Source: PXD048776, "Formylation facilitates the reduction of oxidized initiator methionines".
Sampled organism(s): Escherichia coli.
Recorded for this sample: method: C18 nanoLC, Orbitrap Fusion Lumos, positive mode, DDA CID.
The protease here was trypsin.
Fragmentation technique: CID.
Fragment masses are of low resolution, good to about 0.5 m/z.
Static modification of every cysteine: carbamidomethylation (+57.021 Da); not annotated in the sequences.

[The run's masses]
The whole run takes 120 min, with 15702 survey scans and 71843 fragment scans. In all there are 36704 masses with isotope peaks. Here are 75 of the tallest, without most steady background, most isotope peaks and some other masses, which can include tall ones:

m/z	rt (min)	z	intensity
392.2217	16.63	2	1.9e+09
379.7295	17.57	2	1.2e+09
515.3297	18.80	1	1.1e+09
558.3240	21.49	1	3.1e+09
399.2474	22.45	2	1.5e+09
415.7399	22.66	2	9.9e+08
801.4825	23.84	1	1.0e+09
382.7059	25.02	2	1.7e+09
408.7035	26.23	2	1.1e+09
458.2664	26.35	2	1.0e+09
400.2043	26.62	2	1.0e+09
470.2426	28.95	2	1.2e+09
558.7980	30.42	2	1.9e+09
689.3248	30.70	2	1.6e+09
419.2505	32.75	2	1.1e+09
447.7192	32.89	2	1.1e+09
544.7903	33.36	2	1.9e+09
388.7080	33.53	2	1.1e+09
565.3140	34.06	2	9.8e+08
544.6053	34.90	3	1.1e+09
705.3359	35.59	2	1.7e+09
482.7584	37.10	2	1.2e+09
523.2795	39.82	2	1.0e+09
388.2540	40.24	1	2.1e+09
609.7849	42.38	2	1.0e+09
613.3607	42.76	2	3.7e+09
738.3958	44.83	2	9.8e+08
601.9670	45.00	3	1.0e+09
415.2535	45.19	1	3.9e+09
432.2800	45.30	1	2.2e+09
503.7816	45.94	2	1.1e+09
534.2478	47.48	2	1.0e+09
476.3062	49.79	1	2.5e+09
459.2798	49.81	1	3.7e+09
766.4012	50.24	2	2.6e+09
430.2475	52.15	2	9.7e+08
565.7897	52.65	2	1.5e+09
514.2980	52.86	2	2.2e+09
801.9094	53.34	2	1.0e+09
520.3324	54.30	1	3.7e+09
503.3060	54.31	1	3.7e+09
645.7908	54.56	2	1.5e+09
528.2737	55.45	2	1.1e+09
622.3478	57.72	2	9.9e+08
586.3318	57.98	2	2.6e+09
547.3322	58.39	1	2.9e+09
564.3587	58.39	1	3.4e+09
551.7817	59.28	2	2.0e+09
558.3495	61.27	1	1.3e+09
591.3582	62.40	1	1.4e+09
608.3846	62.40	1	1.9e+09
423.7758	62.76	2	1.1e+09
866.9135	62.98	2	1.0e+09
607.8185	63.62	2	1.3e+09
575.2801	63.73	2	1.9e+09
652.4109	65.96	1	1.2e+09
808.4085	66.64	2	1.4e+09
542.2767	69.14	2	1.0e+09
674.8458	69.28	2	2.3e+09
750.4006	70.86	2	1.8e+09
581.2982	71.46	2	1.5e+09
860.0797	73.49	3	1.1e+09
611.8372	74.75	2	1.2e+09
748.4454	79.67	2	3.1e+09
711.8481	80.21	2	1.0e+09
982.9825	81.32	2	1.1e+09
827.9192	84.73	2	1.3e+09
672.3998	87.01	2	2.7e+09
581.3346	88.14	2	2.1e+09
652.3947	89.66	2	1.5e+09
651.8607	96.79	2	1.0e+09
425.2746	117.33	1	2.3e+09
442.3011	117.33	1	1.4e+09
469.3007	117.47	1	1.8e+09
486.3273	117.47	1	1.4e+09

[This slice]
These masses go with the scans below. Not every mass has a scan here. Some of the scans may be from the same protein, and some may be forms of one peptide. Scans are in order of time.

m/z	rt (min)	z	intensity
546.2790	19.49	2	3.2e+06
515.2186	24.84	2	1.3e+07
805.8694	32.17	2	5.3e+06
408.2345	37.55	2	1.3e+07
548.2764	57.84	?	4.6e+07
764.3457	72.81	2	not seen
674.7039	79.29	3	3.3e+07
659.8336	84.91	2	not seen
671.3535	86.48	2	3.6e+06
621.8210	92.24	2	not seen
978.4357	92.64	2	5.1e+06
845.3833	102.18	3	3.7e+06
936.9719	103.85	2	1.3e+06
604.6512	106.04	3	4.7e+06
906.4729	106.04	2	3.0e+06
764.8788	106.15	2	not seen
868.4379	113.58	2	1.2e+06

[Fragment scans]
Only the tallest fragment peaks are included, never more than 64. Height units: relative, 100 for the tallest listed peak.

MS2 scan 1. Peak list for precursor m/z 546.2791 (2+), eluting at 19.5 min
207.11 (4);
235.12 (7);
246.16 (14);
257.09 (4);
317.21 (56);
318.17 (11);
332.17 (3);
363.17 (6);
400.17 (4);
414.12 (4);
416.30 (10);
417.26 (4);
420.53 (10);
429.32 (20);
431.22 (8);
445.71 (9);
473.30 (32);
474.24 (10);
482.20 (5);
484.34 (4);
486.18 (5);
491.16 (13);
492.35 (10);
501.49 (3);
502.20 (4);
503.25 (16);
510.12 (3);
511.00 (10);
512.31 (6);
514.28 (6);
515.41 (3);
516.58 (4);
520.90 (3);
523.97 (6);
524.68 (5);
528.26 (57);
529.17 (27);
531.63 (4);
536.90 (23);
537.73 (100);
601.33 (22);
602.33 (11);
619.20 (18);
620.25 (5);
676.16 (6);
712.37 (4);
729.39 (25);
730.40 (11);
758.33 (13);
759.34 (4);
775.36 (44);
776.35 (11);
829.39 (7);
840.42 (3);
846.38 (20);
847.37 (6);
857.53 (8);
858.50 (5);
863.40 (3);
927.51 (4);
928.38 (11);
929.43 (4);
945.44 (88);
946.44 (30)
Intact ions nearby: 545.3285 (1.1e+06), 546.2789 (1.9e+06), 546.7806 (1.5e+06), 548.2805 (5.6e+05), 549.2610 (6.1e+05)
Peaks accounted for: {"y(2)+": 246.16, "y(3)+": 317.21, "y(4)+": 416.30, "y(5)+": 473.30, "y(6)+": 601.33, "y(7)+": 729.39, "y(8)+": 857.53, "y(8)++": 429.32, "b(2)+": 235.12, "b(3)+": 363.17, "b(4)+": 491.16, "b(5)+": 619.20, "b(6)+": 676.16, "b(7)+": 775.36, "b(8)+": 846.38, "b(9)+": 945.44, "y(7)-NH3+": 712.37, "y(8)-NH3+": 840.42, "b(7)-NH3+": 758.33, "b(8)-NH3+": 829.39, "b(9)-H2O+": 927.51, "a(2)+": 207.11, "b(9)-NH3+ or y(9)+": 928.38, "prec-H2O++": 537.73, "y(6)+ iso1": 602.33, "b(5)+ iso1": 620.25, "y(7)+ iso1": 730.40, "b(7)-NH3+ iso1": 759.34, "b(7)+ iso1": 776.35, "b(8)+ iso1": 847.37, "y(8)+ iso1": 858.50, "b(9)+ iso1": 946.44}
ID: M[Dioxidation]AQQQGVAVK
Estimated confidence: 90%
Source protein: NAD-dependent malic enzyme (maeA, P26616)

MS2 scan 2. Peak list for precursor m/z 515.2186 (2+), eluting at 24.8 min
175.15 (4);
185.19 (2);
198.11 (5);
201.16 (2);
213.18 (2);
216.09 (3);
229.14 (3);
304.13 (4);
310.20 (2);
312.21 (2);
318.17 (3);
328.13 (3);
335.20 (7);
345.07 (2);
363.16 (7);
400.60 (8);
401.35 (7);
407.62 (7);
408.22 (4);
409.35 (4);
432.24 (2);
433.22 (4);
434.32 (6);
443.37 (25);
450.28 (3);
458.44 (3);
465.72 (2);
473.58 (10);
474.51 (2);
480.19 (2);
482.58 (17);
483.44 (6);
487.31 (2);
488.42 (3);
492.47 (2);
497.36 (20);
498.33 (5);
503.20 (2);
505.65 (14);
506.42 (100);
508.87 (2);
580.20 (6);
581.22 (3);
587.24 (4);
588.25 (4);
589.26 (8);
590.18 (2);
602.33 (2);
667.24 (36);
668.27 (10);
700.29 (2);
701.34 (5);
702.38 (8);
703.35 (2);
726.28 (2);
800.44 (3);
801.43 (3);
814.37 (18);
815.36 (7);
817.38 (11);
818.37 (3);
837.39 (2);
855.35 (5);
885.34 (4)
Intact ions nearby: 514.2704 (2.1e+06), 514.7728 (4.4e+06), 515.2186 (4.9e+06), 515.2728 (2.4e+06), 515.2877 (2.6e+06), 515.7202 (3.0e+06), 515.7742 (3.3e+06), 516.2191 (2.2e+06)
Peaks accounted for: {"y(1)+": 175.15, "y(2)+": 304.13, "y(3)+": 433.22, "y(4)+": 580.20, "y(5)+": 667.24, "y(6)+": 814.37, "y(7)+": 885.34, "y(7)++": 443.37, "b(3)+": 216.09, "b(4)+": 363.16, "b(5)+": 450.28, "b(7)+": 726.28, "b(8)+": 855.35, "b(3)-H2O+": 198.11, "b(4)-H2O+": 345.07, "b(5)-H2O+": 432.24, "b(8)-H2O+": 837.39, "a(4)+": 335.20, "prec-H2O++": 506.42, "y(4)+ iso1": 581.22, "y(5)+ iso1": 668.27, "y(6)+ iso1": 815.36}
ID: GSAFSM[Oxidation]EER
Estimated confidence: 99%
Source protein: NAD-dependent malic enzyme (maeA, P26616)

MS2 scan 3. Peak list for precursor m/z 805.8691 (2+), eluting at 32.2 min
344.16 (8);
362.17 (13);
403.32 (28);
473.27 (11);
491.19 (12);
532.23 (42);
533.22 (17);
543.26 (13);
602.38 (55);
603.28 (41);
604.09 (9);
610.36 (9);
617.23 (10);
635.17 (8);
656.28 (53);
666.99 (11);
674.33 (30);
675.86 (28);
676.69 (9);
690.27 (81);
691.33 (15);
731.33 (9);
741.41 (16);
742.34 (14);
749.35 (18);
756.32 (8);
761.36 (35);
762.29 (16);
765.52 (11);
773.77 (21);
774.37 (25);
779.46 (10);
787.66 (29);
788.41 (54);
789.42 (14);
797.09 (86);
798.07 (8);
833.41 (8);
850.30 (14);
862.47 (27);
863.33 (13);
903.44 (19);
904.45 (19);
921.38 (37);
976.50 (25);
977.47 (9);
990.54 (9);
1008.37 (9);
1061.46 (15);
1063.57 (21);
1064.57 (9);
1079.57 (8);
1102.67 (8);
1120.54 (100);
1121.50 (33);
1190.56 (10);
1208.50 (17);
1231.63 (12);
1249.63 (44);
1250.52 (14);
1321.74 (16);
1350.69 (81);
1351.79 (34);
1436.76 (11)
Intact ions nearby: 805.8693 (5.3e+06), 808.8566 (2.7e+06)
Peaks accounted for: {"y(3)+": 403.32, "y(4)+": 532.23, "y(6)+": 690.27, "y(7)+": 761.36, "y(8)+": 862.47, "y(9)+": 976.50, "y(10)+": 1063.57, "y(11)+": 1120.54, "y(12)+": 1249.63, "y(13)+": 1350.69, "y(13)++": 675.86, "b(3)+": 362.17, "b(4)+": 491.19, "b(6)+": 635.17, "b(7)+": 749.35, "b(8)+": 850.30, "b(9)+": 921.38, "b(10)+": 1008.37, "b(11)+": 1079.57, "b(12)+": 1208.50, "b(13)+": 1321.74, "b(14)+": 1436.76, "y(11)-H2O+": 1102.67, "y(13)-H2O++": 666.99, "b(3)-H2O+": 344.16, "b(4)-H2O+": 473.27, "b(6)-H2O+": 617.23, "b(7)-H2O+": 731.33, "b(8)-NH3+": 833.41, "b(9)-H2O+": 903.44, "b(9)-NH3+": 904.45, "b(10)-H2O+": 990.54, "b(11)-H2O+": 1061.46, "b(12)-H2O+": 1190.56, "prec-H2O++": 797.09, "y(4)+ iso1": 533.22, "y(6)+ iso1": 691.33, "y(7)+ iso1": 762.29, "y(8)+ iso1": 863.33, "y(9)+ iso1": 977.47, "y(10)+ iso1": 1064.57, "y(11)+ iso1": 1121.50, "y(12)+ iso1": 1250.52, "y(13)+ iso1": 1351.79}
ID: M[Oxidation]ITEGSNTASAEIDR
Estimated confidence: 99%
Source protein: N-acetylmuramic acid 6-phosphate etherase (murQ, P76535)

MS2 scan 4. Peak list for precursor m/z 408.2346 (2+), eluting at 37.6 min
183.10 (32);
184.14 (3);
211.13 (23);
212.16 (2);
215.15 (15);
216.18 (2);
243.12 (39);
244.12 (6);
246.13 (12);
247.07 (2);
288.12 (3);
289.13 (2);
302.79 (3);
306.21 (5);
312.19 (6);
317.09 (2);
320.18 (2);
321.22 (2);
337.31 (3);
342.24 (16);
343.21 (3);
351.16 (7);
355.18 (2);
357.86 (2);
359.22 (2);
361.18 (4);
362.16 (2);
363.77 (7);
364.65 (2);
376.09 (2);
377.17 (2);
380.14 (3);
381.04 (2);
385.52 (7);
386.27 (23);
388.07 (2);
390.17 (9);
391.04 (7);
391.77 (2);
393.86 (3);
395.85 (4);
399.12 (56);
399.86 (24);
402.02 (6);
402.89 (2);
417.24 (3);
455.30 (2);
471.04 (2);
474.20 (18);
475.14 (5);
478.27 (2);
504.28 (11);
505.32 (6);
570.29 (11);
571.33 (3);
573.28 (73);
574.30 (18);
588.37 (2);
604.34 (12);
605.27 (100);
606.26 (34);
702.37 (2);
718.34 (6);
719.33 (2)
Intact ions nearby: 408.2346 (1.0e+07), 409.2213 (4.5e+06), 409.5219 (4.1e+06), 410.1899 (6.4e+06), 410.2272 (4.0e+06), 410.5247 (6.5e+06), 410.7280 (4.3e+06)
Peaks accounted for: {"y(2)+": 246.13, "y(3)+": 361.18, "y(4)+": 474.20, "y(5)+": 573.28, "b(2)+": 243.12, "b(3)+": 342.24, "b(4)+": 455.30, "b(5)+": 570.29, "a(2)+": 215.15, "prec-H2O++": 399.12, "y(4)+ iso1": 475.14, "b(5)+ iso1": 571.33, "y(5)+ iso1": 574.30}
ID: LEVIDAR
Estimated confidence: 98%
Source protein: AsmA family protein YicH (yicH, P31433)

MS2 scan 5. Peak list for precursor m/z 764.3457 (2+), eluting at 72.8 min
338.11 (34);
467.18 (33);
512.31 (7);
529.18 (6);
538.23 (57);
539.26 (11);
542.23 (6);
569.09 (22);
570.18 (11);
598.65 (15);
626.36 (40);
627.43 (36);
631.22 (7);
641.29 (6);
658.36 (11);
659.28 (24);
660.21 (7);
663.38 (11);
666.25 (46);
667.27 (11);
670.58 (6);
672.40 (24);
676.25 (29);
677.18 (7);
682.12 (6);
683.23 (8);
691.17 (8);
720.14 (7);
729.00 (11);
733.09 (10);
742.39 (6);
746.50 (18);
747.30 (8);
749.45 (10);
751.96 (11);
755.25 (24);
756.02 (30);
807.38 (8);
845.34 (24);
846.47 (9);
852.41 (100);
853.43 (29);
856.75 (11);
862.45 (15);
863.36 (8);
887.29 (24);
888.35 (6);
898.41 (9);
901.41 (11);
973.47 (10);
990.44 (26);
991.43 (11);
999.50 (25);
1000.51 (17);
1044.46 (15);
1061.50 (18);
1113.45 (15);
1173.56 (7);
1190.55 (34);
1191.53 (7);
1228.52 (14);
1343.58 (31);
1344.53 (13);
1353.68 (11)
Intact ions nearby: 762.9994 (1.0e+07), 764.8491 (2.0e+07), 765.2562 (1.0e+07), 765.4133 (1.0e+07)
Peaks accounted for: {"y(2)+": 338.11, "y(3)+": 467.18, "y(4)+": 538.23, "y(5)+": 666.25, "y(6)+": 852.41, "y(7)+": 999.50, "y(8)+": 1113.45, "y(9)+": 1228.52, "y(10)+": 1343.58, "y(10)++": 672.40, "y(11)++": 729.00, "b(5)+": 529.18, "b(6)+": 676.25, "b(7)+": 862.45, "b(8)+": 990.44, "b(9)+": 1061.50, "b(10)+": 1190.55, "b(11)+": 1353.68, "b(5)-NH3+": 512.31, "b(6)-H2O+": 658.36, "b(6)-NH3+": 659.28, "b(7)-NH3+": 845.34, "b(8)-NH3+": 973.47, "b(9)-NH3+": 1044.46, "b(10)-NH3+": 1173.56, "prec-H2O++": 755.25, "y(4)+ iso1": 539.26, "b(6)-NH3+ iso1": 660.21, "y(5)+ iso1": 667.27, "b(6)+ iso1": 677.18, "b(7)-NH3+ iso1": 846.47, "y(6)+ iso1": 853.43, "b(7)+ iso1": 863.36, "b(8)+ iso1": 991.43, "y(7)+ iso1": 1000.51, "b(10)+ iso1": 1191.53, "y(10)+ iso1": 1344.53}
ID: AIDDNFWQAEYR
Estimated confidence: 99%
Source protein: NAD-dependent malic enzyme (maeA, P26616)

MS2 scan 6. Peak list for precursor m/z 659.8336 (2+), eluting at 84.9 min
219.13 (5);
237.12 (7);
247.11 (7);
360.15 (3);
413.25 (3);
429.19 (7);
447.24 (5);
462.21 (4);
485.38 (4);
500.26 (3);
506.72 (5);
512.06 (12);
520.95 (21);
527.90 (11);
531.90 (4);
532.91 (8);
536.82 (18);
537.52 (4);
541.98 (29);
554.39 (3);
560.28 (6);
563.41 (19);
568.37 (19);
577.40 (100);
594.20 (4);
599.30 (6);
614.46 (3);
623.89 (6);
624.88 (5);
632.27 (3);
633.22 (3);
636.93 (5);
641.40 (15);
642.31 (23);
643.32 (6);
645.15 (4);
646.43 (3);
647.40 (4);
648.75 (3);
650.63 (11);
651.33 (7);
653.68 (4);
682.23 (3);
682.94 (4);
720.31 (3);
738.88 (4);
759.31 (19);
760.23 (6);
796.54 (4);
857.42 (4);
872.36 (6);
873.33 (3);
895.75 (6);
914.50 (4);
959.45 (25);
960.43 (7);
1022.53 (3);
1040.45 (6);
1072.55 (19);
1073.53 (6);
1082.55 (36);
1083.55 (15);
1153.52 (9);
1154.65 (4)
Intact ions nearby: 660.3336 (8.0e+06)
Peaks accounted for: {"y(2)+": 237.12, "y(5)+": 462.21, "y(6)+": 599.30, "y(7)+": 759.31, "y(8)+": 872.36, "y(9)+": 959.45, "y(10)+": 1072.55, "y(10)++": 536.82, "b(2)+": 247.11, "b(3)+": 360.15, "b(4)+": 447.24, "b(5)+": 560.28, "b(6)+": 720.31, "b(7)+": 857.42, "b(8)+": 914.50, "b(10)+": 1082.55, "b(10)++": 541.98, "b(11)+": 1153.52, "y(10)-H2O++": 527.90, "b(10)-H2O++": 532.91, "b(11)-H2O++": 568.37, "b(11)++ or y(11)-H2O++": 577.40, "prec-H2O++": 650.63, "y(7)+ iso1": 760.23, "y(8)+ iso1": 873.33, "y(9)+ iso1": 960.43, "y(10)+ iso1": 1073.53, "b(10)+ iso1": 1083.55, "b(11)+ iso1": 1154.65}
ID: FVISLCHGPAAF
Estimated confidence: 99%
Source protein: Protein/nucleic acid deglycase 1 (hchA, P31658)

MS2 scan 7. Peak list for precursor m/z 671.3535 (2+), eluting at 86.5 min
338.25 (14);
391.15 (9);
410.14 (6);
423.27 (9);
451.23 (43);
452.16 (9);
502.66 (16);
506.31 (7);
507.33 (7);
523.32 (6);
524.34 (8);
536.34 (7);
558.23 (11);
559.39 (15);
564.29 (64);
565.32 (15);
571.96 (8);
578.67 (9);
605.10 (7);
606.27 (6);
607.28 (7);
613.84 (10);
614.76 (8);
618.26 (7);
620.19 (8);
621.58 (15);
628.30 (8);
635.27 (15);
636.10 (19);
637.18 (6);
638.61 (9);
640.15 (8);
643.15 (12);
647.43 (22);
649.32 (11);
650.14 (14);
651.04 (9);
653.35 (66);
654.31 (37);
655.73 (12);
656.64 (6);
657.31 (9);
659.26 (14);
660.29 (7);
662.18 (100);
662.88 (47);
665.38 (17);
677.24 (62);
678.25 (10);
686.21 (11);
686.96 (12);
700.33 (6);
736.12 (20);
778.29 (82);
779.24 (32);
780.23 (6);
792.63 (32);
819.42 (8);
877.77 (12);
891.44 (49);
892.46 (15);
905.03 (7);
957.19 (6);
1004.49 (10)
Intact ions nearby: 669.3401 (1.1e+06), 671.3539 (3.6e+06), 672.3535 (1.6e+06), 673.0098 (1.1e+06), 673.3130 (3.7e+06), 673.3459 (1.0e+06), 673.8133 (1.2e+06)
Peaks accounted for: {"y(3)+": 391.15, "y(4)+": 506.31, "y(5)+": 620.19, "y(6)+": 677.24, "y(7)+": 778.29, "y(8)+": 891.44, "y(9)+": 1004.49, "y(10)++": 559.39, "b(3)+": 338.25, "b(4)+": 451.23, "b(5)+": 564.29, "b(6)+": 665.38, "y(6)-H2O+": 659.26, "b(6)-H2O+": 647.43, "b(8)-NH3+": 819.42, "a(4)+": 423.27, "a(5)+": 536.34, "prec-H2O++": 662.18, "b(4)+ iso1": 452.16, "b(5)+ iso1": 565.32, "y(6)+ iso1": 678.25, "y(7)+ iso1": 779.24, "y(8)+ iso1": 892.46}
ID: [Gln->pyro-Glu]-QIILLTGNDSER
Estimated confidence: 99%
Source protein: Stationary phase-inducible protein CsiE (csiE, P54901)

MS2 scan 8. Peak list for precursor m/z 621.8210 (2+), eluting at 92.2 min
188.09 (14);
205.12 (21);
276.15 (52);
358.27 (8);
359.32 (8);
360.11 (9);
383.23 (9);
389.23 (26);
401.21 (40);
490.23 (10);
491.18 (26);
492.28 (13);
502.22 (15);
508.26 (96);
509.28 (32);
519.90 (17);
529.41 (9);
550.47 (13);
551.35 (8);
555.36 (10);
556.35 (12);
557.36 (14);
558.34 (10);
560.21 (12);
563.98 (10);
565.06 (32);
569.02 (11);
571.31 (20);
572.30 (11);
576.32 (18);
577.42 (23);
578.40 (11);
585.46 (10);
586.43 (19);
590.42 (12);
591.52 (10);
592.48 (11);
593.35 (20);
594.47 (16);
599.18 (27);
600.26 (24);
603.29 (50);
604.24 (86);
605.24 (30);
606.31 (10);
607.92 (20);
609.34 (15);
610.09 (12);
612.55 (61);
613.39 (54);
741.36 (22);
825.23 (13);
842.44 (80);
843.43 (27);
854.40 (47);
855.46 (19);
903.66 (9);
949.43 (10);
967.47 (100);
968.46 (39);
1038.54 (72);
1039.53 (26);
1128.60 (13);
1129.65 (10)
Peaks accounted for: {"y(1)+": 205.12, "y(2)+": 276.15, "y(3)+": 389.23, "y(4)+": 502.22, "y(7)+": 842.44, "b(4)+": 401.21, "b(7)+": 741.36, "b(8)+": 854.40, "b(9)+": 967.47, "b(10)+": 1038.54, "b(4)-H2O+": 383.23, "b(6)-NH3+": 609.34, "b(9)-H2O+": 949.43, "prec-H2O++": 612.55, "y(7)+ iso1": 843.43, "b(8)+ iso1": 855.46, "b(9)+ iso1": 968.46, "b(10)+ iso1": 1039.53}
ID: VEATPQDIIAW
Estimated confidence: 99%
Source protein: NAD-dependent malic enzyme (maeA, P26616)

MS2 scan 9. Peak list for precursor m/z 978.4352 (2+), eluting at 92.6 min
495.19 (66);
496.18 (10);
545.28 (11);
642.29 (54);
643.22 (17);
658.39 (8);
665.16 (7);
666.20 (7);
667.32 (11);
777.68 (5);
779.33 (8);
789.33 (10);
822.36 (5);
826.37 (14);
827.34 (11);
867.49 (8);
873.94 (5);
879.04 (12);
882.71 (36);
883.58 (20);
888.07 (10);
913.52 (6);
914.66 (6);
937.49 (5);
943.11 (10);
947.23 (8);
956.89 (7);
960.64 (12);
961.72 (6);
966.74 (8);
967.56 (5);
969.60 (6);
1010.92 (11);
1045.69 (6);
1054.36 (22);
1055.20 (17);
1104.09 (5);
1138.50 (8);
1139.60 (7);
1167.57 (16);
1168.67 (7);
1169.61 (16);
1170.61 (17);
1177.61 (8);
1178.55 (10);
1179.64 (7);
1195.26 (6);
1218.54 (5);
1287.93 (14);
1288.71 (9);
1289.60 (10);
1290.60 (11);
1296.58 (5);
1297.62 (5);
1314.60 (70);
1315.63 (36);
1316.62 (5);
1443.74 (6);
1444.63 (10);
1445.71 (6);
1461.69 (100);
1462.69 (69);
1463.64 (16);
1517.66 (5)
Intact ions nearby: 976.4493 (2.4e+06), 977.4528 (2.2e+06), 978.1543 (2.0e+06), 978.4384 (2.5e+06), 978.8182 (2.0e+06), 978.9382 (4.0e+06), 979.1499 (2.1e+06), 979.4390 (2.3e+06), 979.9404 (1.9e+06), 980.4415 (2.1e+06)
Peaks accounted for: {"y(4)+": 495.19, "y(5)+": 642.29, "y(6)+": 789.33, "y(10)+": 1218.54, "y(11)+": 1289.60, "y(13)+": 1517.66, "b(6)+": 667.32, "b(8)+": 867.49, "b(11)+": 1167.57, "b(12)+": 1314.60, "b(13)+": 1461.69, "b(12)-H2O+": 1296.58, "b(12)-NH3+": 1297.62, "b(13)-H2O+": 1443.74, "b(13)-NH3+": 1444.63, "prec-H2O++": 969.60, "y(4)+ iso1": 496.18, "y(5)+ iso1": 643.22, "b(11)+ iso1": 1168.67, "b(12)+ iso1": 1315.63, "b(13)-NH3+ iso1": 1445.71, "b(13)+ iso1": 1462.69}
ID: NPQVDIAEDNAFFPSEY
Estimated confidence: 90%
Source protein: Protein/nucleic acid deglycase 1 (hchA, P31658)

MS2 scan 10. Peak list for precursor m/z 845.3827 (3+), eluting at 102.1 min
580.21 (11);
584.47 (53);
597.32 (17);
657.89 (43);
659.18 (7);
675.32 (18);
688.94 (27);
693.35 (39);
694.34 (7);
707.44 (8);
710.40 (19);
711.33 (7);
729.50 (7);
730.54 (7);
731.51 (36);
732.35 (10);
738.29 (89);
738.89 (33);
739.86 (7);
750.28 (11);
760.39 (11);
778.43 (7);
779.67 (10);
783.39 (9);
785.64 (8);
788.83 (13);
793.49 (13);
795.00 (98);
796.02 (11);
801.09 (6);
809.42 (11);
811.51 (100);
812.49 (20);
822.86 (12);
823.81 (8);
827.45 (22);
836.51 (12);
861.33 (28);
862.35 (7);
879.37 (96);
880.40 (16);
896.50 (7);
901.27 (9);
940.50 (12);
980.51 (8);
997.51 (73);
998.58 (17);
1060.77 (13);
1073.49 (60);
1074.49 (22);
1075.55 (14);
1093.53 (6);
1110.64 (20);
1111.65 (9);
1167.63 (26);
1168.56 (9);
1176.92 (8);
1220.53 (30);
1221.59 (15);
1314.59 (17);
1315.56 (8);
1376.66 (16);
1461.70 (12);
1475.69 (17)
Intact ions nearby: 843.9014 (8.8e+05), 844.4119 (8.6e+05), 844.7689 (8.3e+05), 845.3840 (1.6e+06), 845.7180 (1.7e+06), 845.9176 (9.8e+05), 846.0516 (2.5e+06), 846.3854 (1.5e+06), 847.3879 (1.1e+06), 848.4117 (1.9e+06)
Relative to scan 9, this peptide measures about 578.27 Da heavier. Recurring here: that scan's b(11)+, b(12)+ and b(13)+. Moved by the same mass: scan 9's y(4)+ to 1073.49 (y(9)+ here), y(5)+ to 1220.53 (y(10)+ here).
Peaks accounted for: {"y(5)+": 597.32, "y(6)+": 760.39, "y(9)+": 1073.49, "y(10)+": 1220.53, "b(7)+": 738.29, "b(11)+": 1167.63, "b(11)++": 584.47, "b(12)+": 1314.59, "b(12)++": 657.89, "b(13)+": 1461.70, "b(13)++": 731.51, "b(21)++": 1176.92, "y(5)-NH3+": 580.21, "a(7)+": 710.40, "y(9)+ iso1": 1074.49, "b(11)+ iso1": 1168.56, "y(10)+ iso1": 1221.59, "b(12)+ iso1": 1315.56}
ID: NPQVDIAEDNAFFPSEYSLSQY
Estimated confidence: 90%
Source protein: Protein/nucleic acid deglycase 1 (hchA, P31658)

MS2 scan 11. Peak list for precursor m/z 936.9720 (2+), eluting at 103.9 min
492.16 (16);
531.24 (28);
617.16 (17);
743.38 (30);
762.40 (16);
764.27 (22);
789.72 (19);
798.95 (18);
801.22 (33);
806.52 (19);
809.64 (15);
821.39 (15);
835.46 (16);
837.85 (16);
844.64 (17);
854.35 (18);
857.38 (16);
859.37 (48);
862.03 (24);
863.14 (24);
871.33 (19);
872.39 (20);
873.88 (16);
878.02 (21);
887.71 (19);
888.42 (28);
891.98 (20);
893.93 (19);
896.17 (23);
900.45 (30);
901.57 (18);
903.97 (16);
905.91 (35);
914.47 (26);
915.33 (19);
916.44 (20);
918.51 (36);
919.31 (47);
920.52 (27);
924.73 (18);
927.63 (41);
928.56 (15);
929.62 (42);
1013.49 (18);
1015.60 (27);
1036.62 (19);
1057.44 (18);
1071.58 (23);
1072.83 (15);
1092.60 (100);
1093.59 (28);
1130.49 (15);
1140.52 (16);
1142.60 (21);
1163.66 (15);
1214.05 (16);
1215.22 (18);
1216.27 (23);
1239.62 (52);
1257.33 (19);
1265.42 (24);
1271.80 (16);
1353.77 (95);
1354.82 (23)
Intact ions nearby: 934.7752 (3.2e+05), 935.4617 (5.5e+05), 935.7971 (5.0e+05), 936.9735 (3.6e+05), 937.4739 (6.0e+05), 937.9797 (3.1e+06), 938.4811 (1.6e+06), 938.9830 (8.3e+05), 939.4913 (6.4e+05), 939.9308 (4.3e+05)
Peaks accounted for: {"y(5)+": 531.24, "y(7)+": 743.38, "y(8)+": 872.39, "y(9)+": 929.62, "y(10)+": 1092.60, "y(11)+": 1239.62, "y(12)+": 1353.77, "y(14)++": 762.40, "b(10)+": 1130.49, "b(6)-NH3+": 617.16, "b(7)-NH3+": 764.27, "a(5)+": 492.16, "prec-H2O++": 927.63, "y(10)+ iso1": 1093.59, "y(12)+ iso1": 1354.82}
ID: YGEGINFYGELVDLGVK
Estimated confidence: 99%
Source protein: Protein RecA (recA, P0A7G8)

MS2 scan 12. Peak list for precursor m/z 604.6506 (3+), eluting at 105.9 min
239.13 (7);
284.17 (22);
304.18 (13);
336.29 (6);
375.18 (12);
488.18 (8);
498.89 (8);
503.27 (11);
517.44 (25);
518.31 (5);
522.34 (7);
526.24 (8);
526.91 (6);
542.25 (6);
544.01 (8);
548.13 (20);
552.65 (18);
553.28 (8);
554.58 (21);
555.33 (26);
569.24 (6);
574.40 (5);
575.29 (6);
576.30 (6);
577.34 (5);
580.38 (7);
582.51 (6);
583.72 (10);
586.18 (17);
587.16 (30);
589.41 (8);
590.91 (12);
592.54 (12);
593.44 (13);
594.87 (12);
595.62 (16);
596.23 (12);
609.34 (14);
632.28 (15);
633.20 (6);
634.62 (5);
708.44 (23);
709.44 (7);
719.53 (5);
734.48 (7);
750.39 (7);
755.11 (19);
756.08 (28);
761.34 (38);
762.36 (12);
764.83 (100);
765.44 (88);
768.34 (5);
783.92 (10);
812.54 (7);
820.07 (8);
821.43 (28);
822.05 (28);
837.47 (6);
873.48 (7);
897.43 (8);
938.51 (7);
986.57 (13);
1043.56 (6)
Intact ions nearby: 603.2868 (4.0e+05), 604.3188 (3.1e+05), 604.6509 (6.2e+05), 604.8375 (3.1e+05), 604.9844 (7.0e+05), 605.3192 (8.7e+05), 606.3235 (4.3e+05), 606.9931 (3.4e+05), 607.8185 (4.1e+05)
Peaks accounted for: {"y(2)+": 304.18, "y(3)+": 375.18, "y(4)+": 503.27, "y(5)+": 632.28, "y(6)+": 761.34, "y(8)++": 488.18, "y(9)++": 552.65, "y(13)++": 764.83, "y(14)++": 821.43, "b(3)+": 284.17, "b(6)+": 609.34, "b(7)+": 708.44, "b(8)+": 837.47, "b(9)+": 938.51, "b(10)++": 526.24, "b(11)++": 590.91, "b(13)++": 719.53, "b(14)++": 755.11, "y(10)-H2O++": 593.44, "b(10)-H2O++": 517.44, "y(5)+ iso1": 633.20, "b(7)+ iso1": 709.44, "y(6)+ iso1": 762.36}
ID: GLLPEVVETIEEQAER
Estimated confidence: 99%
Source protein: NAD-dependent malic enzyme (maeA, P26616)

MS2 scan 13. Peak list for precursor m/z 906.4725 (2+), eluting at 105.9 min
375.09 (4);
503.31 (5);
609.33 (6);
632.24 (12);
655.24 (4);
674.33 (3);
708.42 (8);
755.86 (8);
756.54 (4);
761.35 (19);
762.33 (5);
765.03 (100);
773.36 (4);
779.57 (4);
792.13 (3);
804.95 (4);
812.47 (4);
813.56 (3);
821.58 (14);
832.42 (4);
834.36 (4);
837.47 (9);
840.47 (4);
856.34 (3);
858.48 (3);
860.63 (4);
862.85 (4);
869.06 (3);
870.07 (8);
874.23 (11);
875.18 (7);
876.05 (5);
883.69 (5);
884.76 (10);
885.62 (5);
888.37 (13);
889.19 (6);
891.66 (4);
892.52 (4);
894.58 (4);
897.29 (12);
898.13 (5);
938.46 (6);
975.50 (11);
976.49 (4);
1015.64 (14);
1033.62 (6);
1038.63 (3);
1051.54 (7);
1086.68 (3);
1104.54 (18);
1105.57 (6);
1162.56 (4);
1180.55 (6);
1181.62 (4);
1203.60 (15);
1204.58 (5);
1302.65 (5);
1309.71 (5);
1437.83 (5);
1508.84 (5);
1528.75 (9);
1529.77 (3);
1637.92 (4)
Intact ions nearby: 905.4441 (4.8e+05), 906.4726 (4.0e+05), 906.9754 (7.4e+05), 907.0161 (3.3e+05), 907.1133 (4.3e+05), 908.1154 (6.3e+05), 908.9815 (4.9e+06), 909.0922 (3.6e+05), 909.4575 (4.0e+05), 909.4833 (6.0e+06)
The same neutral mass as scan 12, at another charge and at about the same time. Shared peaks include that scan's b(8)+, b(9)+, y(3)+, y(4)+, y(5)+, y(6)+, y(13)++ and y(14)++.
Peaks accounted for: {"y(3)+": 375.09, "y(4)+": 503.31, "y(5)+": 632.24, "y(6)+": 761.35, "y(7)+": 874.23, "y(8)+": 975.50, "y(9)+": 1104.54, "y(10)+": 1203.60, "y(11)+": 1302.65, "y(13)+": 1528.75, "y(13)++": 765.03, "y(14)++": 821.58, "b(6)+": 609.33, "b(7)+": 708.42, "b(8)+": 837.47, "b(9)+": 938.46, "b(10)+": 1051.54, "b(11)+": 1180.55, "b(12)+": 1309.71, "b(13)+": 1437.83, "b(14)+": 1508.84, "b(15)+": 1637.92, "y(7)-H2O+": 856.34, "b(10)-H2O+": 1033.62, "b(11)-H2O+": 1162.56, "prec-H2O++": 897.29, "y(6)+ iso1": 762.33, "y(7)+ iso1": 875.18, "y(8)+ iso1": 976.49, "y(9)+ iso1": 1105.57, "b(11)+ iso1": 1181.62, "y(10)+ iso1": 1204.58, "y(13)+ iso1": 1529.77}
ID: GLLPEVVETIEEQAER
Estimated confidence: 99%
Source protein: NAD-dependent malic enzyme (maeA, P26616)

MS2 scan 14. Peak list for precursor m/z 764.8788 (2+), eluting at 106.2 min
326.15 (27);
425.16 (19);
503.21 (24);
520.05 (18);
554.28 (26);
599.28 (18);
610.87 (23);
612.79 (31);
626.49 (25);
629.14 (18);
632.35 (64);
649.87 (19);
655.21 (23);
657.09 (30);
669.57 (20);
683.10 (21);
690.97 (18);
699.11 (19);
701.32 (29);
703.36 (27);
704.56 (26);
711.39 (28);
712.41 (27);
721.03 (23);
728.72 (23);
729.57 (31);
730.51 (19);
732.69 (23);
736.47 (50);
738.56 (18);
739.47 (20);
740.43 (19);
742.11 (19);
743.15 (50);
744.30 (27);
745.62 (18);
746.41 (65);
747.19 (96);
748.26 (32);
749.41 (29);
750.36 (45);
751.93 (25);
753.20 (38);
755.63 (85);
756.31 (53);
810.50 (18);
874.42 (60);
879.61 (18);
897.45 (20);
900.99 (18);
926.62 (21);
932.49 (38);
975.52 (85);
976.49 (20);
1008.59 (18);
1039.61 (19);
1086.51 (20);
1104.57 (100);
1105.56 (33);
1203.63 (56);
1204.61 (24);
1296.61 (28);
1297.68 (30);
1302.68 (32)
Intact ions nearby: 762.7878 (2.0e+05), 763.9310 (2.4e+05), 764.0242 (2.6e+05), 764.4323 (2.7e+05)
Relative to scan 12, this peptide measures about 283.19 Da lighter. Recurring here: that scan's y(4)+ and y(5)+. Moved by the same mass: scan 12's b(6)+ to 326.15 (b(3)+ here), b(7)+ to 425.16 (b(4)+ here), b(8)+ to 554.28 (b(5)+ here).
Peaks accounted for: {"y(4)+": 503.21, "y(5)+": 632.35, "y(7)+": 874.42, "y(8)+": 975.52, "y(9)+": 1104.57, "y(10)+": 1203.63, "y(11)+": 1302.68, "b(3)+": 326.15, "b(4)+": 425.16, "b(5)+": 554.28, "b(8)+": 897.45, "y(9)-H2O+": 1086.51, "b(9)-H2O+": 1008.59, "prec-H2O++": 755.63, "y(8)+ iso1": 976.49, "y(9)+ iso1": 1105.56, "y(10)+ iso1": 1204.61}
ID: PEVVETIEEQAER
Estimated confidence: 99%
Source protein: NAD-dependent malic enzyme (maeA, P26616)

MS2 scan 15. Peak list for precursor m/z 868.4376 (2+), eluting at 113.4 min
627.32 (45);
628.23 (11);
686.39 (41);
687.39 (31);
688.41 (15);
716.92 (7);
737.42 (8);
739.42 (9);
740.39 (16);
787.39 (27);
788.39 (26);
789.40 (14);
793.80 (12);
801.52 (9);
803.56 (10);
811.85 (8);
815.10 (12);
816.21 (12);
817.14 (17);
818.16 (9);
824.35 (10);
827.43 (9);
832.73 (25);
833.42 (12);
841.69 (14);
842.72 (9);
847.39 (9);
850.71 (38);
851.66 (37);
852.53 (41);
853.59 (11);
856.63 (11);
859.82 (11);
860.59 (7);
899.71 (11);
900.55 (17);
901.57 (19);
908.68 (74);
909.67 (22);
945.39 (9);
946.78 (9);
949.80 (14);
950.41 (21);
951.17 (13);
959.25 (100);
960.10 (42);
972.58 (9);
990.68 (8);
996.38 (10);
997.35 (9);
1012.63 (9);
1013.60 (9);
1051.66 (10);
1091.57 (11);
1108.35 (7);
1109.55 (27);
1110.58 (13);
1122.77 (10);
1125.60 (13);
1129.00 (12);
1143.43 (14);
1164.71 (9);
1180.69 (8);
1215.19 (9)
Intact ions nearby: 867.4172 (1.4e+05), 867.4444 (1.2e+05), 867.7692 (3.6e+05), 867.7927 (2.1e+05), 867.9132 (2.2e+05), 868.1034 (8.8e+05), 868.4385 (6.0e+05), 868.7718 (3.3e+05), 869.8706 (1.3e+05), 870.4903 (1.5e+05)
Peaks accounted for: {"y(6)+": 737.42, "y(8)+": 1012.63, "y(9)+": 1125.60, "b(7)+": 852.53, "y(9)-NH3+": 1108.35, "b(7)+ iso1": 853.59}
ID: WPDVLLQFEDFAQK
Estimated confidence: 65%
Source protein: NAD-dependent malic enzyme (maeA, P26616), if the peptide is right

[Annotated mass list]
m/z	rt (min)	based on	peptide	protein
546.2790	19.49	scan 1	M[Dioxidation]AQQQGVAVK	maeA
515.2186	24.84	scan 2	GSAFSM[Oxidation]EER	maeA
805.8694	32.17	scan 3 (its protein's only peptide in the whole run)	M[Oxidation]ITEGSNTASAEIDR	murQ (rests on one peptide)
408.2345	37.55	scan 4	LEVIDAR	yicH
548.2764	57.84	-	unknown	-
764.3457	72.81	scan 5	AIDDNFWQAEYR	maeA
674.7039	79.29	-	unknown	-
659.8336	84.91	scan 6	FVISLCHGPAAF	hchA
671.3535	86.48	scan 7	[Gln->pyro-Glu]-QIILLTGNDSER	csiE
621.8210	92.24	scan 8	VEATPQDIIAW	maeA
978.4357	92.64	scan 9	NPQVDIAEDNAFFPSEY	hchA
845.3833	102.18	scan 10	NPQVDIAEDNAFFPSEYSLSQY	hchA
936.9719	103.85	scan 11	YGEGINFYGELVDLGVK	recA
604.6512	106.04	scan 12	GLLPEVVETIEEQAER	maeA
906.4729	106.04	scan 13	GLLPEVVETIEEQAER	maeA
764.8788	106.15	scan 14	PEVVETIEEQAER	maeA
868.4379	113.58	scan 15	WPDVLLQFEDFAQK (uncertain)	maeA, if the peptide is right

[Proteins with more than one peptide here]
- Scans 1, 2, 5, 8, 12, 13 and 14: 6 peptides of NAD-dependent malic enzyme (maeA, P26616). These scans cover residues 29-37, 44-59, 423-433, 529-538 and 547-558 of its 565 residues. Scan 15 may belong here too.
- Scans 6, 9 and 10: 3 peptides of Protein/nucleic acid deglycase 1 (hchA, P31658). These scans cover residues 8-29 and 180-191 of its 283 residues.